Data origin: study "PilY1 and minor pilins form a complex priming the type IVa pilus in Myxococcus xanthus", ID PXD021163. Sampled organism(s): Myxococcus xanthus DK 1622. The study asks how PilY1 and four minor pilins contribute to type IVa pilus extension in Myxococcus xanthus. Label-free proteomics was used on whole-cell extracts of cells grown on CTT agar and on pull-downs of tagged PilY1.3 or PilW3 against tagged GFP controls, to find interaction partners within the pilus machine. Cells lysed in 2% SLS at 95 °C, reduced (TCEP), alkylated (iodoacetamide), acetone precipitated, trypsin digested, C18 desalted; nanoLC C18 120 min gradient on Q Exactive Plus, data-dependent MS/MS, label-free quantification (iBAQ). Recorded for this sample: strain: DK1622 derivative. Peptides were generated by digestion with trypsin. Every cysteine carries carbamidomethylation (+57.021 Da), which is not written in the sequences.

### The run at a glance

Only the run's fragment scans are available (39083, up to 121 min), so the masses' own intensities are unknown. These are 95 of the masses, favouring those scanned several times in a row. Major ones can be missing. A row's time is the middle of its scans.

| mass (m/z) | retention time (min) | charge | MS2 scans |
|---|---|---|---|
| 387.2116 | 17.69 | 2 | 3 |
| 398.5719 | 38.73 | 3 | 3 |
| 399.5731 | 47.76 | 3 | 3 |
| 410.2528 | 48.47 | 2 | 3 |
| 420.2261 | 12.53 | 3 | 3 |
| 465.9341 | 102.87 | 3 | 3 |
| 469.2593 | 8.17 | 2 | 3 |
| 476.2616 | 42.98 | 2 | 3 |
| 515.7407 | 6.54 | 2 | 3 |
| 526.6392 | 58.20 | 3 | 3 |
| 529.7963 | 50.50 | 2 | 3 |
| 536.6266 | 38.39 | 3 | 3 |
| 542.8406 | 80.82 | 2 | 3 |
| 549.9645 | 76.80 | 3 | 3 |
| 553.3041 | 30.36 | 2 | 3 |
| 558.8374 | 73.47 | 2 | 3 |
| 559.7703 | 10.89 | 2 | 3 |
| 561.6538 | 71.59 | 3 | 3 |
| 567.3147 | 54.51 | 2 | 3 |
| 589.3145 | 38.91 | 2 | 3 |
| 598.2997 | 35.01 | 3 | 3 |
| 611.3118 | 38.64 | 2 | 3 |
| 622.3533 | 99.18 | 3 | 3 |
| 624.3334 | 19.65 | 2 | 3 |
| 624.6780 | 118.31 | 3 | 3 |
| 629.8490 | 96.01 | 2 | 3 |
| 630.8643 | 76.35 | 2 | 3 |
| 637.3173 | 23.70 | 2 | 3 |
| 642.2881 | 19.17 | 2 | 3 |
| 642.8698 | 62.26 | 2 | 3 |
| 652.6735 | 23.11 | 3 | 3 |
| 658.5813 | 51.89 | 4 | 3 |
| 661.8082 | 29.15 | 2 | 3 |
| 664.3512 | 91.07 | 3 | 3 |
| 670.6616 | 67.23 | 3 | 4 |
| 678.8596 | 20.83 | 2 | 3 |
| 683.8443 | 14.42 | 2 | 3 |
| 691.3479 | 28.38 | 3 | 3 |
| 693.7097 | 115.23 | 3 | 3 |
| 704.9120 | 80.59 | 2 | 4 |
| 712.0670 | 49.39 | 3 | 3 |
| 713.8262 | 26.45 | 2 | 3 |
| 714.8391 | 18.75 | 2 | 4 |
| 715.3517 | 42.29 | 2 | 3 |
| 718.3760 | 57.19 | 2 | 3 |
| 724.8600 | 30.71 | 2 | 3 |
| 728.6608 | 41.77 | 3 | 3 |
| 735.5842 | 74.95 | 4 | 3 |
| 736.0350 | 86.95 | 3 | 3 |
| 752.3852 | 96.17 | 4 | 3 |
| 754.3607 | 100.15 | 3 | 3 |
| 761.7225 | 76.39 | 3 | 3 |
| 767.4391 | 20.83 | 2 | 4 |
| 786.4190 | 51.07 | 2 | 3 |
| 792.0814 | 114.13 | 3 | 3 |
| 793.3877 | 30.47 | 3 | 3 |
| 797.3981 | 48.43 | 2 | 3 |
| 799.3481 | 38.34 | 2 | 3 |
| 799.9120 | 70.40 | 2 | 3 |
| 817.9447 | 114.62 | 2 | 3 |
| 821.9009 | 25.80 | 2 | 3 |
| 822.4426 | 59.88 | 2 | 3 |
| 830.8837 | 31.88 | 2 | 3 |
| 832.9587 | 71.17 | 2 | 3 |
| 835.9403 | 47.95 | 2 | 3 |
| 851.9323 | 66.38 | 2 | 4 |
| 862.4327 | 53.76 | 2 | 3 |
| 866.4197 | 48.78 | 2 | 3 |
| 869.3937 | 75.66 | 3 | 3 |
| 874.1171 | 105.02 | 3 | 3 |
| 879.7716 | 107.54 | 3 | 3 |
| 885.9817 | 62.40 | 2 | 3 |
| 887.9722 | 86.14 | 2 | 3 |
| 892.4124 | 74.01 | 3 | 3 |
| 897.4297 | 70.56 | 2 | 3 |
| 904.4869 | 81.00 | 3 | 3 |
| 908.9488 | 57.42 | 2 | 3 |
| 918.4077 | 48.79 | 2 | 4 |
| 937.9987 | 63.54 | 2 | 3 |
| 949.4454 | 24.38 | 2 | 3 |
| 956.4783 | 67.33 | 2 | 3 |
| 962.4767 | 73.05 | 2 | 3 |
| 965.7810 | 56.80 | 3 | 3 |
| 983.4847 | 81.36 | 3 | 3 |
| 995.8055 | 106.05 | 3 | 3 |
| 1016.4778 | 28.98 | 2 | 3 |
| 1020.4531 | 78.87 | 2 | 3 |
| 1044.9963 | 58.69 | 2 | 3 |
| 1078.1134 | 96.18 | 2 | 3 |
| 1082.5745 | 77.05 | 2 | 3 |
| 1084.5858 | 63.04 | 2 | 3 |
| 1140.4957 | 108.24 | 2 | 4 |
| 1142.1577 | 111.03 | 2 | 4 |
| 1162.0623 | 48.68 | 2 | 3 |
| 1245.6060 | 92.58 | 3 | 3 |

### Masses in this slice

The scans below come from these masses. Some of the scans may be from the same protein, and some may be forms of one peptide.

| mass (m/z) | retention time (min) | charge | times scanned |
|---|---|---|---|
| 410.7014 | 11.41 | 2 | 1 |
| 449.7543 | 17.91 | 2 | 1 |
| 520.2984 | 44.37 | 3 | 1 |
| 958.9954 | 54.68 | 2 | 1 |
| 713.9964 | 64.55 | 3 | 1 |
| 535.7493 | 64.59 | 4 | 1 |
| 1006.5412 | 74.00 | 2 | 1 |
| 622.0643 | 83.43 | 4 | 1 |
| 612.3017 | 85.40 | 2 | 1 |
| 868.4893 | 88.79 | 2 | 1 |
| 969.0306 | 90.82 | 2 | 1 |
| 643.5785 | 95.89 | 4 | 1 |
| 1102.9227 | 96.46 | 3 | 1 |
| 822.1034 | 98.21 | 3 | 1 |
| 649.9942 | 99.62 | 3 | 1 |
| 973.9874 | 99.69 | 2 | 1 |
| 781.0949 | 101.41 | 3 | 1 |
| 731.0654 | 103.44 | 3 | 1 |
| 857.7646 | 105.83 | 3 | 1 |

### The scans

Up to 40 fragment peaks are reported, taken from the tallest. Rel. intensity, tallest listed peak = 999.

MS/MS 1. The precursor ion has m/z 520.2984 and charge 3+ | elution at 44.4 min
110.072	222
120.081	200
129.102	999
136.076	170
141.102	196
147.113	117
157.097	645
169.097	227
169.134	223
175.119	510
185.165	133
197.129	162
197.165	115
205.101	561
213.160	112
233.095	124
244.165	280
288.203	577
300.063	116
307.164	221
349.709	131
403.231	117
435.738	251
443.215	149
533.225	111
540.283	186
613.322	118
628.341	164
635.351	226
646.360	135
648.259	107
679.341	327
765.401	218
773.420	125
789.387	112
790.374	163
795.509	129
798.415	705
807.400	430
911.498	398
Shortlist:
  APVLVSQVHGEGPLR [90%]
From: Neutral/alkaline non-lysosomal ceramidase N-terminal domain-containing protein (MXAN_1104, Q1DDA9)
Peaks accounted for:
288.20	y2
175.12	y1
169.10	b2
110.07	imm(H)
765.40	y7
141.10	a2
540.28	y10²⁺
628.34	y6
646.36	y12²⁺

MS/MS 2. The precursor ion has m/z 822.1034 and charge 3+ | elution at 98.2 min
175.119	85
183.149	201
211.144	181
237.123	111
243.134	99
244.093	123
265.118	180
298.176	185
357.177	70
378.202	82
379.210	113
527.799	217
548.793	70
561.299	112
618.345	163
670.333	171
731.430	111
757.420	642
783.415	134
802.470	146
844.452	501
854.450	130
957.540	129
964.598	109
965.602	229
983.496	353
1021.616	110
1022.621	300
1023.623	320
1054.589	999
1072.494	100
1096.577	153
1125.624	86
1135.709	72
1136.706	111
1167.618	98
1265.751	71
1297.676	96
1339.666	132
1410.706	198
Shortlist:
  VSGFAHALAELAGDAPLSPVGETVR [99%]
From: Neutral/alkaline non-lysosomal ceramidase N-terminal domain-containing protein (MXAN_1104, Q1DDA9)
Peaks accounted for:
1054.59	y10
757.42	y7
844.45	y8
983.50	b10
527.80	y10²⁺
183.15	internal PL-CO
1410.71	b15
298.18	internal PLS
211.14	internal PL
670.33	b7
1096.58	b11
783.42	b8
1339.67	b14
854.45	b9
957.54	y9
244.09	internal AGD
379.21	y7²⁺
561.30	y5
243.13	internal EL
1167.62	b12
1297.68	y13
1125.62	y11
175.12	y1
357.18	internal LAGD
548.79	b11²⁺
Likely also present: FWEMHDLLFANQQALGVDSLK (3+, m/z 821.41): y6 618.35, y7 731.43, y8 802.47, b8 1072.49

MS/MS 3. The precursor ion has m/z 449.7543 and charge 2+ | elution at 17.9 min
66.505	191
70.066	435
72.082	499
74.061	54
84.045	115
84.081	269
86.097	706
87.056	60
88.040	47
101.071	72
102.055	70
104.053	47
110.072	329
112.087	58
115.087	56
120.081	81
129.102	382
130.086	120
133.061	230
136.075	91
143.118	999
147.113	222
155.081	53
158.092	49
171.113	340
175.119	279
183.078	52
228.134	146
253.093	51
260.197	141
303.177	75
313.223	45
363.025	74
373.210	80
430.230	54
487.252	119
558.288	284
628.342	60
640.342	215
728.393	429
Shortlist:
  AVGIAGGPEK [99%]
From: Oxidoreductase, zinc-binding dehydrogenase family (MXAN_3170, Q1D7K0)
Peaks accounted for:
143.12	a2
86.10	imm(L/I)
72.08	imm(V)
70.07	imm(P)
728.39	y8
129.10	y1-H2O
171.11	b2
558.29	y6
84.08	imm(K-NH3)
147.11	y1
228.13	b3
130.09	y1-NH3
487.25	y5
84.05	imm(E-H2O)
373.21	y3
102.06	imm(E)
430.23	y4
155.08	internal GP

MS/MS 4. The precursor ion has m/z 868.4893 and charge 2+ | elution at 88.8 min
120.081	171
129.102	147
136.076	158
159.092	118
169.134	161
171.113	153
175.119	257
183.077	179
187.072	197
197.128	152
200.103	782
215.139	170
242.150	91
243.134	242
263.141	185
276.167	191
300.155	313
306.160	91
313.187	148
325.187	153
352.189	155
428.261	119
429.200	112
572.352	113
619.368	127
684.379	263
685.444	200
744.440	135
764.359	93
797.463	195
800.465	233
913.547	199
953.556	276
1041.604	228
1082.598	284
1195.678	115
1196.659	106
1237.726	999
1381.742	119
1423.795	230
Shortlist:
  AQLGEPVQLDLGGLGIR [99%]
From: DUF3616 domain-containing protein (MXAN_3888, Q1D5K5)
Peaks accounted for:
1237.73	y12
200.10	b2
300.16	internal LGE
175.12	y1
800.47	y8
1423.80	y14
1041.60	y10
913.55	y9
187.07	internal GE
183.08	b2-NH3
169.13	internal PV-CO
171.11	internal LG
325.19	internal PVQ
197.13	internal PV
313.19	b3
619.37	y12²⁺
572.35	y6
242.15	internal QL

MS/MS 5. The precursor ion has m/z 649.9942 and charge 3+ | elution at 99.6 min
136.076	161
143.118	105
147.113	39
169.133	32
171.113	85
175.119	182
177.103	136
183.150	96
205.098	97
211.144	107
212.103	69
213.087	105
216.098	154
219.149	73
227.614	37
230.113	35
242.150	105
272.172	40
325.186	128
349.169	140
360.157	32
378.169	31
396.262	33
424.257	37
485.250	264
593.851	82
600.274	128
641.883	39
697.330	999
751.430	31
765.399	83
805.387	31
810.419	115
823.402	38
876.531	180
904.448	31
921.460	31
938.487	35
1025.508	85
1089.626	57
Shortlist:
  GFIQTEFVSQLPDFYR via the M+1 peak [99%]
From: Oxidoreductase, zinc-binding dehydrogenase family (MXAN_3170, Q1D7K0)
Peaks accounted for:
697.33	y5
485.25	y3
175.12	y1
136.08	imm(Y)
216.10	internal SQ
349.17	y5²⁺
177.10	a2
600.27	y4
810.42	y6
211.14	internal LP
213.09	internal PD
242.15	internal IQ
205.10	b2
183.15	internal LP-CO
1025.51	y8
212.10	internal QT-H2O
823.40	b7
230.11	internal QT
938.49	y7
360.16	internal PDF
921.46	y7-NH3
378.17	internal TEF
904.45	b8-H2O
805.39	b7-H2O

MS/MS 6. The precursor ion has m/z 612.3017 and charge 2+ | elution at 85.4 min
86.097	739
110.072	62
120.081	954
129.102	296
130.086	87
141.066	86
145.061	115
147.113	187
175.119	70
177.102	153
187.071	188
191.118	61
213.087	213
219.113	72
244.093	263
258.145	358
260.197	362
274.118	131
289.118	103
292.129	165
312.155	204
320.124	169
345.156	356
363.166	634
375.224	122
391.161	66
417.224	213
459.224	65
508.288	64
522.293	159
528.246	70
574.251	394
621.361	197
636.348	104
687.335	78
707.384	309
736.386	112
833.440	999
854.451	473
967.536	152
Shortlist:
  EGGFVPDFEVK [95%]
From: Heat shock protein, HSP20 family (MXAN_4268, Q1D4I0)
Peaks accounted for:
833.44	y7
120.08	imm(F)
363.17	a4
129.10	y1-H2O
244.09	b3
417.22	y7²⁺
312.16	internal VPD
187.07	b2
147.11	y1
522.29	y4
375.22	y3
130.09	y1-NH3
391.16	b4
459.22	internal FVPD
Likely also present: SGLLFAQFVSR (2+, m/z 612.84): b2 145.06, y1 175.12, b3 258.15, y4 508.29, y5 636.35, y6 707.38, y7 854.45, y8 967.54

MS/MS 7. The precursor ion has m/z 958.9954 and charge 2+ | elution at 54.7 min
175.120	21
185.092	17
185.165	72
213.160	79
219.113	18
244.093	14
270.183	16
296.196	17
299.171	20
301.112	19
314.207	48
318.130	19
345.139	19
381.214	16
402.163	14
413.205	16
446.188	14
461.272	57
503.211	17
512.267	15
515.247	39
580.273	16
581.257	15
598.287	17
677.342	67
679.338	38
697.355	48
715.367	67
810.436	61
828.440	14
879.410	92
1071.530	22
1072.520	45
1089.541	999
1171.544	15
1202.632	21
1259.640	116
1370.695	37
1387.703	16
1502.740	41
Shortlist:
  VLTTDQGIPISDTDNSLK [99%]
From: Catalase (katE, Q1CZ54)
Peaks accounted for:
1089.54	y10
1259.64	y12
879.41	y8
213.16	b2
185.17	a2
677.34	y6
715.37	b7
810.44	b8-H2O
461.27	y4
697.36	b7-H2O
314.21	b3
1072.52	y10-NH3
1502.74	y14
1370.70	y13-NH3
1071.53	y10-H2O
1202.63	y11
299.17	internal QGI
345.14	internal TDQ
301.11	internal DQG
318.13	internal TTD
296.20	b3-H2O
413.21	internal PISD
1387.70	y13
512.27	b5-H2O
446.19	internal TTDQ
244.09	internal DQ
828.44	b8
402.16	internal TDQG

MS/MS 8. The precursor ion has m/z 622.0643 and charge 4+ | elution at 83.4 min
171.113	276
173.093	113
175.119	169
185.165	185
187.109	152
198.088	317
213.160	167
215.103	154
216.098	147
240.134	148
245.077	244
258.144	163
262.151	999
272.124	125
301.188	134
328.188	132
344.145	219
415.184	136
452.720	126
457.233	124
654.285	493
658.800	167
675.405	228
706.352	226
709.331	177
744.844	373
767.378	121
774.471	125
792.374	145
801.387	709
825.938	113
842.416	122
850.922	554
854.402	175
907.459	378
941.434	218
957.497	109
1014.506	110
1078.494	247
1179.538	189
Shortlist:
  ASGLEDVLVLATHTHSSLGGYDSR [99%]
From: Neutral/alkaline non-lysosomal ceramidase N-terminal domain-containing protein (MXAN_1104, Q1DDA9)
Peaks accounted for:
262.15	y2
801.39	y15²⁺
850.92	y16²⁺
654.29	y6
907.46	y17²⁺
744.84	y14²⁺
198.09	b3-H2O
171.11	internal GL
1078.49	y10
245.08	internal ED
344.15	internal EDV
941.43	y9
1179.54	y11
185.17	internal VL-CO
709.33	y13²⁺
854.40	y8
175.12	y1
658.80	y12²⁺
213.16	internal VL
258.14	internal SGL
215.10	internal DV
187.11	internal DV-CO
240.13	internal SGL-H2O
216.10	b3
792.37	y15-H2O²⁺
415.18	internal GLED
328.19	internal DVL
457.23	internal LEDV
842.42	y16-NH3²⁺
767.38	y7
173.09	internal AT
1014.51	y19²⁺

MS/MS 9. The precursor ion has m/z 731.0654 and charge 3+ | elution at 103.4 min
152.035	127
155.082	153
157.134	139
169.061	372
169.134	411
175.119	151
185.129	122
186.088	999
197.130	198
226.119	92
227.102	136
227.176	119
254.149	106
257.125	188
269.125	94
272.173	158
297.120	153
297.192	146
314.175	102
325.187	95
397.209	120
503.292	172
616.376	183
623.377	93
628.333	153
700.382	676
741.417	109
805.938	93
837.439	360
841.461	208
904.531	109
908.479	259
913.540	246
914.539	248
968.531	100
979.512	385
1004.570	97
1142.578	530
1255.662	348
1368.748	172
Shortlist:
  GQAGPVAELLLYAAHPTMVPR [99%]
From: Neutral/alkaline non-lysosomal ceramidase N-terminal domain-containing protein (MXAN_1104, Q1DDA9)
Peaks accounted for:
186.09	b2
700.38	y6
1142.58	y10
169.13	internal PV-CO
979.51	y9
169.06	b2-NH3
837.44	y7
1255.66	y11
908.48	y8
841.46	y15²⁺
197.13	internal PV
257.13	b3
1368.75	y12
272.17	y2
297.12	b4-NH3
155.08	internal GP
628.33	y11²⁺
175.12	y1
397.21	internal PVAE
227.18	internal LL
741.42	y13²⁺
254.15	internal GPV
325.19	internal AGPV
623.38	internal PVAELL
805.94	y14²⁺
226.12	internal AGP

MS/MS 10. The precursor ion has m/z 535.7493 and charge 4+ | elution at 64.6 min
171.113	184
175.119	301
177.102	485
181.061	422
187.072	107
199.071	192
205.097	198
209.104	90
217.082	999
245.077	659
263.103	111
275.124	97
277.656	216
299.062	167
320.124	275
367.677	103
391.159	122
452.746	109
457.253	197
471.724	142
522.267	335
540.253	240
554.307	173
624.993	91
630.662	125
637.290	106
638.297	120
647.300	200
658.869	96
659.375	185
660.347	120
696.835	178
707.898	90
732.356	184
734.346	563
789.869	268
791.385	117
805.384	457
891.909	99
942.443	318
Shortlist:
  DELGFDAVVDHHAPDFAER [99%]
From: Oxidoreductase, zinc-binding dehydrogenase family (MXAN_3170, Q1D7K0)
Peaks accounted for:
217.08	a2
245.08	b2
734.35	y6
177.10	internal GF-CO
805.38	y7
522.27	y4
942.44	y8
175.12	y1
320.12	internal GFD
789.87	y14²⁺
540.25	y9²⁺
647.30	y11²⁺
205.10	internal GF
732.36	y13²⁺
171.11	internal LG
696.84	y12²⁺
471.72	y8²⁺
391.16	internal GFDA
638.30	y11-H2O²⁺
263.10	internal FD
187.07	internal DA
637.29	y5
367.68	y6²⁺
891.91	y16²⁺
275.12	internal HH
209.10	internal HA

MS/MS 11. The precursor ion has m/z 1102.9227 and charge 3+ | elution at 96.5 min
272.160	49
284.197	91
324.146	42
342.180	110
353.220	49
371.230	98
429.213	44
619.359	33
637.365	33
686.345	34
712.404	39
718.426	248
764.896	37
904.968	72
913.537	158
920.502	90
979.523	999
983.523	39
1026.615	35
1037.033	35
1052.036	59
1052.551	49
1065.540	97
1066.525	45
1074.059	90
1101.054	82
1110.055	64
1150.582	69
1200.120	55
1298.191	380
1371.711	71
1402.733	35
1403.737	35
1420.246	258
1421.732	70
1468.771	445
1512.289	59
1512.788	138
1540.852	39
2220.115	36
Shortlist:
  VALSPPFPVVVAGYTPPRPEAEQADVPLYAR [90%]
From: Neutral/alkaline non-lysosomal ceramidase N-terminal domain-containing protein (MXAN_1104, Q1DDA9)
Peaks accounted for:
1468.77	y27²⁺
1298.19	y24²⁺
1420.25	y26²⁺
718.43	y6
1512.79	y28²⁺ iso1
342.18	internal PPF
371.23	b4
1065.54	y19²⁺
284.20	b3
1101.05	y20²⁺
904.97	y16²⁺
1371.71	y25²⁺
1150.58	y21²⁺
1512.29	y28²⁺
1200.12	y22²⁺
353.22	b4-H2O
272.16	internal ALS
429.21	internal SPPF
712.40	b7
1037.03	y18²⁺
619.36	y5

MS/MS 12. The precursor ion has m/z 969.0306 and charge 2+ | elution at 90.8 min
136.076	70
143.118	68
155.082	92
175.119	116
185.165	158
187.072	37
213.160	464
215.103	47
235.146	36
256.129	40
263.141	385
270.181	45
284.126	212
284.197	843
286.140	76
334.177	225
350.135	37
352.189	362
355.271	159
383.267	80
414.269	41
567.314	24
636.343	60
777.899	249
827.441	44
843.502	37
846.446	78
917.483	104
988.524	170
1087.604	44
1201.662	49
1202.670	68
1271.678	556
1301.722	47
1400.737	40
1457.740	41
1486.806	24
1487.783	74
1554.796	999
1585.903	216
Shortlist:
  LVAVPGEPSVAAGMELLQR [99%]
From: Neutral/alkaline non-lysosomal ceramidase N-terminal domain-containing protein (MXAN_1104, Q1DDA9)
Peaks accounted for:
1554.80	y15
284.20	b3
1271.68	y12
213.16	b2
777.90	y15²⁺
284.13	internal PGE
988.52	y9
355.27	a4
185.17	a2
175.12	y1
917.48	y8
155.08	internal PG
383.27	b4
846.45	y7
636.34	y12²⁺
270.18	internal VAV
1087.60	y10
827.44	y16²⁺
1457.74	y14
1400.74	y13
187.07	internal GE

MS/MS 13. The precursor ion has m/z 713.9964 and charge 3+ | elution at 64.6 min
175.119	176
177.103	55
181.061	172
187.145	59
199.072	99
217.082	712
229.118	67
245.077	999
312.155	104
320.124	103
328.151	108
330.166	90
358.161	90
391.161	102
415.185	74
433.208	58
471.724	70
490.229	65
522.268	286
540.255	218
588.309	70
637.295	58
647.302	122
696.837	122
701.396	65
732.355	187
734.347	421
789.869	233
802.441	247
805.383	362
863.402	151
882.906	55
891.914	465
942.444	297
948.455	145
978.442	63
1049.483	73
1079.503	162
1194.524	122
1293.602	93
Same neutral mass as scan 10, in a different charge state and at about the same time. Recurring here: that scan's y8, y8²⁺, y9²⁺, y11²⁺, y12²⁺, y13²⁺, y14²⁺ and y16²⁺.
Shortlist:
  DELGFDAVVDHHAPDFAER [99%]
From: Oxidoreductase, zinc-binding dehydrogenase family (MXAN_3170, Q1D7K0)
Peaks accounted for:
245.08	b2
217.08	a2
891.91	y16²⁺
734.35	y6
805.38	y7
942.44	y8
522.27	y4
789.87	y14²⁺
540.26	y9²⁺
732.36	y13²⁺
175.12	y1
1079.50	y9
863.40	y15²⁺
948.46	y17²⁺
647.30	y11²⁺
1194.52	y10
696.84	y12²⁺
320.12	internal GFD
391.16	internal GFDA
1293.60	y11
358.16	b3
330.17	a3
415.19	b4
471.72	y8²⁺
433.21	internal LGFD
637.30	y5
882.91	y16-H2O²⁺

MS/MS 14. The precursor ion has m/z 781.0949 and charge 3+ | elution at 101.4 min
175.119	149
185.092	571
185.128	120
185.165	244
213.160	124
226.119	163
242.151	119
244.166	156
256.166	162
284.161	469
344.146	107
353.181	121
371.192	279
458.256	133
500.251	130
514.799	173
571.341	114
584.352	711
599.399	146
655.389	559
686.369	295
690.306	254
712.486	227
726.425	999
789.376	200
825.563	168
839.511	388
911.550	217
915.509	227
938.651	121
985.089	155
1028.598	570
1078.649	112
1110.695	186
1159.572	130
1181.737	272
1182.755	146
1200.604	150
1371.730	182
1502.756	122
Shortlist:
  LVGRPYTQLLDDMLAAPQLAR [99%]
From: DUF3616 domain-containing protein (MXAN_3888, Q1D5K5)
Peaks accounted for:
726.43	y7
584.35	y5
1028.60	b9
655.39	y6
839.51	y8
686.37	b12²⁺
185.17	a2
915.51	b8
1371.73	b12
514.80	b9²⁺
226.12	internal PQ
256.17	internal LAA
1200.60	y11
175.12	y1
458.26	b8²⁺
213.16	b2
1502.76	b13
185.13	internal LA
242.15	internal QL
571.34	b10²⁺
344.15	internal LDD

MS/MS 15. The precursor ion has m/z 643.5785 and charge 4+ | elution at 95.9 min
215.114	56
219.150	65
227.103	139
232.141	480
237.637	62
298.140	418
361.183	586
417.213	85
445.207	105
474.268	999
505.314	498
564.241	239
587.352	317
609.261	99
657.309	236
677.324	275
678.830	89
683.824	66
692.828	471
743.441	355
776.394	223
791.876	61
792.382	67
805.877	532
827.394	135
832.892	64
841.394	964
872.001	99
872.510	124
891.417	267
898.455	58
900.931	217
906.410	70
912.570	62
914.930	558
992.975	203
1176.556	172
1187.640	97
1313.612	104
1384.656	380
Shortlist:
  YREDIVN(deam)GLDHAPEAFVGLLEGR [99%]
From: Oxidoreductase, zinc-binding dehydrogenase family (MXAN_3170, Q1D7K0)
Peaks accounted for:
474.27	y4
841.39	b15²⁺
361.18	y3
914.93	b16²⁺
805.88	b14²⁺
232.14	y2
692.83	b12²⁺
298.14	internal APE
1384.66	b12
743.44	y7
587.35	y5
677.32	b5
891.42	b7
564.24	b4
657.31	b11²⁺
776.39	b6
992.98	b18²⁺
1176.56	b10
227.10	internal PE
445.21	internal PEAF
1313.61	b11
1187.64	y11
906.41	b16-NH3²⁺
683.82	b12-H2O²⁺
237.64	y4²⁺
898.46	y17²⁺
215.11	y2-NH3

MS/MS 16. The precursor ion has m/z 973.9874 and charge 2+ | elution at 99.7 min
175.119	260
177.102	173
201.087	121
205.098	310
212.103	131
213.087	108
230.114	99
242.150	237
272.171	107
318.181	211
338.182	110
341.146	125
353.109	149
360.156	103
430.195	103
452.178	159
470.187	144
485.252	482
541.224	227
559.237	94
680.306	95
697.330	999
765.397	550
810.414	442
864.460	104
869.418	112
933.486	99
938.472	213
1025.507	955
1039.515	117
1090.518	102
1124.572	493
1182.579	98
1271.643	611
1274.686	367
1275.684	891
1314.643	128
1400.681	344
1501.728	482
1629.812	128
Shortlist:
  GFIQTEFVSQLPDFYR [99%]
From: Oxidoreductase, zinc-binding dehydrogenase family (MXAN_3170, Q1D7K0)
Peaks accounted for:
697.33	y5
1025.51	y8
1271.64	y10
1124.57	y9
485.25	y3
1501.73	y12
810.41	y6
1400.68	y11
205.10	b2
175.12	y1
242.15	internal IQ
938.47	y7
318.18	b3
177.10	a2
212.10	internal QT-H2O
338.18	y2
213.09	internal PD
360.16	internal PDF
230.11	internal QT
680.31	y5-NH3

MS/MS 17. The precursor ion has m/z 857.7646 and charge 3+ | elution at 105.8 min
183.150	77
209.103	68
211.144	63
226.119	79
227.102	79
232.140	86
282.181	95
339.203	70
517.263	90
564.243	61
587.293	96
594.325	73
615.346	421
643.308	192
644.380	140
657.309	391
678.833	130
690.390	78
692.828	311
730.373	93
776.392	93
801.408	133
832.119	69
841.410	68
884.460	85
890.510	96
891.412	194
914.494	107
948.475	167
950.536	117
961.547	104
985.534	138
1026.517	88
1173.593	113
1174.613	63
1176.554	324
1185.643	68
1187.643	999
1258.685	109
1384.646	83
The same neutral mass as scan 15, in a different charge state, but 10 min later. Shared peaks include scan 15's b4, b6, b10, b11²⁺, b12, b12²⁺, y2 and y11.
Shortlist:
  YREDIVN(deam)GLDHAPEAFVGLLEGR [90%]
From: Oxidoreductase, zinc-binding dehydrogenase family (MXAN_3170, Q1D7K0)
Peaks accounted for:
1187.64	y11
657.31	b11²⁺
1176.55	b10
692.83	b12²⁺
644.38	y6
1258.69	y12
961.55	y9
890.51	y8
776.39	b6
232.14	y2
1384.65	b12
227.10	internal PE
594.33	y11²⁺
209.10	internal HA
564.24	b4

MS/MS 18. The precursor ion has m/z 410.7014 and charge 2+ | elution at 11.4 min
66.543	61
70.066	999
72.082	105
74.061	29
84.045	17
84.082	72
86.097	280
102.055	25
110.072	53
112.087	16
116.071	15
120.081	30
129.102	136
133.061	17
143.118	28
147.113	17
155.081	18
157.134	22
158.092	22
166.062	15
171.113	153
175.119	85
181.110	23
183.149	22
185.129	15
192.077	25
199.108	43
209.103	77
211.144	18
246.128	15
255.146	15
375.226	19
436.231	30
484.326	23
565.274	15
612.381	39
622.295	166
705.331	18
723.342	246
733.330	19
Shortlist:
  PTGENFR [99%]
From: Oxidoreductase, zinc-binding dehydrogenase family (MXAN_3170, Q1D7K0)
Peaks accounted for:
70.07	imm(P)
723.34	y6
622.30	y5
171.11	a2
175.12	y1
199.11	b2
120.08	imm(F)
436.23	y3
74.06	imm(T)
102.06	imm(E)
158.09	y1-NH3
705.33	y6-H2O
84.05	imm(E-H2O)
112.09	imm(R-NH3)
565.27	y4

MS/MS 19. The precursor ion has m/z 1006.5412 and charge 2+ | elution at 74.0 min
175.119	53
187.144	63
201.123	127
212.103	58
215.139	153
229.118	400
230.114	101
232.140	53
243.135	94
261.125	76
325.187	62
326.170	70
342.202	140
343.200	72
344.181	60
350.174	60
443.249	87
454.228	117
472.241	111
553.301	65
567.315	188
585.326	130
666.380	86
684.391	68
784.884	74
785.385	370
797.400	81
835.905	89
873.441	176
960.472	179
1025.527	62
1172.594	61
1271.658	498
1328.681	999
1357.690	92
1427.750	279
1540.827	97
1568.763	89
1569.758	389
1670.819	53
Shortlist:
  GATLELVGPTLSPVTSQEGR [99%]
From: Catalase (katE, Q1CZ54)
Peaks accounted for:
1328.68	y13
1271.66	y12
1427.75	y14
567.32	b6-H2O
960.47	y9
873.44	y8
215.14	internal TL
342.20	internal ELV
585.33	b6
201.12	internal LS
454.23	b5-H2O
472.24	b5
230.11	b3
1540.83	y15
243.14	internal LE
666.38	b7-H2O
343.20	b4
326.17	internal TLE-H2O
684.39	b7
187.14	internal TL-CO
325.19	b4-H2O
344.18	internal TLE
212.10	b3-H2O
175.12	y1
232.14	y2

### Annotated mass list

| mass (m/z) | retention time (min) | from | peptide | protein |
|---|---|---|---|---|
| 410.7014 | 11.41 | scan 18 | PTGENFR | Oxidoreductase, zinc-binding dehydrogenase family (Q1D7K0) |
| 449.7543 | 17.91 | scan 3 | AVGIAGGPEK | Oxidoreductase, zinc-binding dehydrogenase family (Q1D7K0) |
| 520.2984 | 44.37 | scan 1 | APVLVSQVHGEGPLR | Neutral/alkaline non-lysosomal ceramidase N-terminal domain-containing protein (Q1DDA9) |
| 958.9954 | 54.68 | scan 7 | VLTTDQGIPISDTDNSLK | katE |
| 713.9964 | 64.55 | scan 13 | DELGFDAVVDHHAPDFAER | Oxidoreductase, zinc-binding dehydrogenase family (Q1D7K0) |
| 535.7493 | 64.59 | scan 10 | DELGFDAVVDHHAPDFAER | Oxidoreductase, zinc-binding dehydrogenase family (Q1D7K0) |
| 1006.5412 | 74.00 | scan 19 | GATLELVGPTLSPVTSQEGR | katE |
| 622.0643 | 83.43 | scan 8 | ASGLEDVLVLATHTHSSLGGYDSR | Neutral/alkaline non-lysosomal ceramidase N-terminal domain-containing protein (Q1DDA9) |
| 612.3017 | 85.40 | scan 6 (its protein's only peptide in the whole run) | EGGFVPDFEVK | Heat shock protein, HSP20 family (Q1D4I0) (rests on one peptide) |
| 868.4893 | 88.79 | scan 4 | AQLGEPVQLDLGGLGIR | DUF3616 domain-containing protein (Q1D5K5) |
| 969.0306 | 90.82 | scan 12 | LVAVPGEPSVAAGMELLQR | Neutral/alkaline non-lysosomal ceramidase N-terminal domain-containing protein (Q1DDA9) |
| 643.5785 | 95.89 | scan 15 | YREDIVN(deam)GLDHAPEAFVGLLEGR | Oxidoreductase, zinc-binding dehydrogenase family (Q1D7K0) |
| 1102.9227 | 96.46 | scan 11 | VALSPPFPVVVAGYTPPRPEAEQADVPLYAR | Neutral/alkaline non-lysosomal ceramidase N-terminal domain-containing protein (Q1DDA9) |
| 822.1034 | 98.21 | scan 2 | VSGFAHALAELAGDAPLSPVGETVR | Neutral/alkaline non-lysosomal ceramidase N-terminal domain-containing protein (Q1DDA9) |
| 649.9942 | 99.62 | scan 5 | GFIQTEFVSQLPDFYR via the M+1 peak | Oxidoreductase, zinc-binding dehydrogenase family (Q1D7K0) |
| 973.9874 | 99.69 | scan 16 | GFIQTEFVSQLPDFYR | Oxidoreductase, zinc-binding dehydrogenase family (Q1D7K0) |
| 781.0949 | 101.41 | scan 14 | LVGRPYTQLLDDMLAAPQLAR | DUF3616 domain-containing protein (Q1D5K5) |
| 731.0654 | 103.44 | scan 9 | GQAGPVAELLLYAAHPTMVPR | Neutral/alkaline non-lysosomal ceramidase N-terminal domain-containing protein (Q1DDA9) |
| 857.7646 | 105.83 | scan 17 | YREDIVN(deam)GLDHAPEAFVGLLEGR | Oxidoreductase, zinc-binding dehydrogenase family (Q1D7K0) |

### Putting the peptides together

- Scans 1, 2, 8, 9, 11 and 12: 6 peptides of Neutral/alkaline non-lysosomal ceramidase N-terminal domain-containing protein (MXAN_1104, Q1DDA9). These scans cover residues 39-53, 59-89, 124-147, 217-237, 285-309 and 360-378 of its 436 residues.
- Scans 3, 5, 10, 13, 15, 16, 17 and 18: 5 peptides of Oxidoreductase, zinc-binding dehydrogenase family (MXAN_3170, Q1D7K0). These scans cover residues 25-31, 181-190, 196-214, 285-300 and 313-335 of its 348 residues.
- Scans 4 and 14: 2 peptides of DUF3616 domain-containing protein (MXAN_3888, Q1D5K5). These scans cover residues 182-202 and 264-280 of its 377 residues.
- Scans 7 and 19: 2 peptides of Catalase (katE, Q1CZ54). These scans cover residues 31-48 and 582-601 of its 716 residues.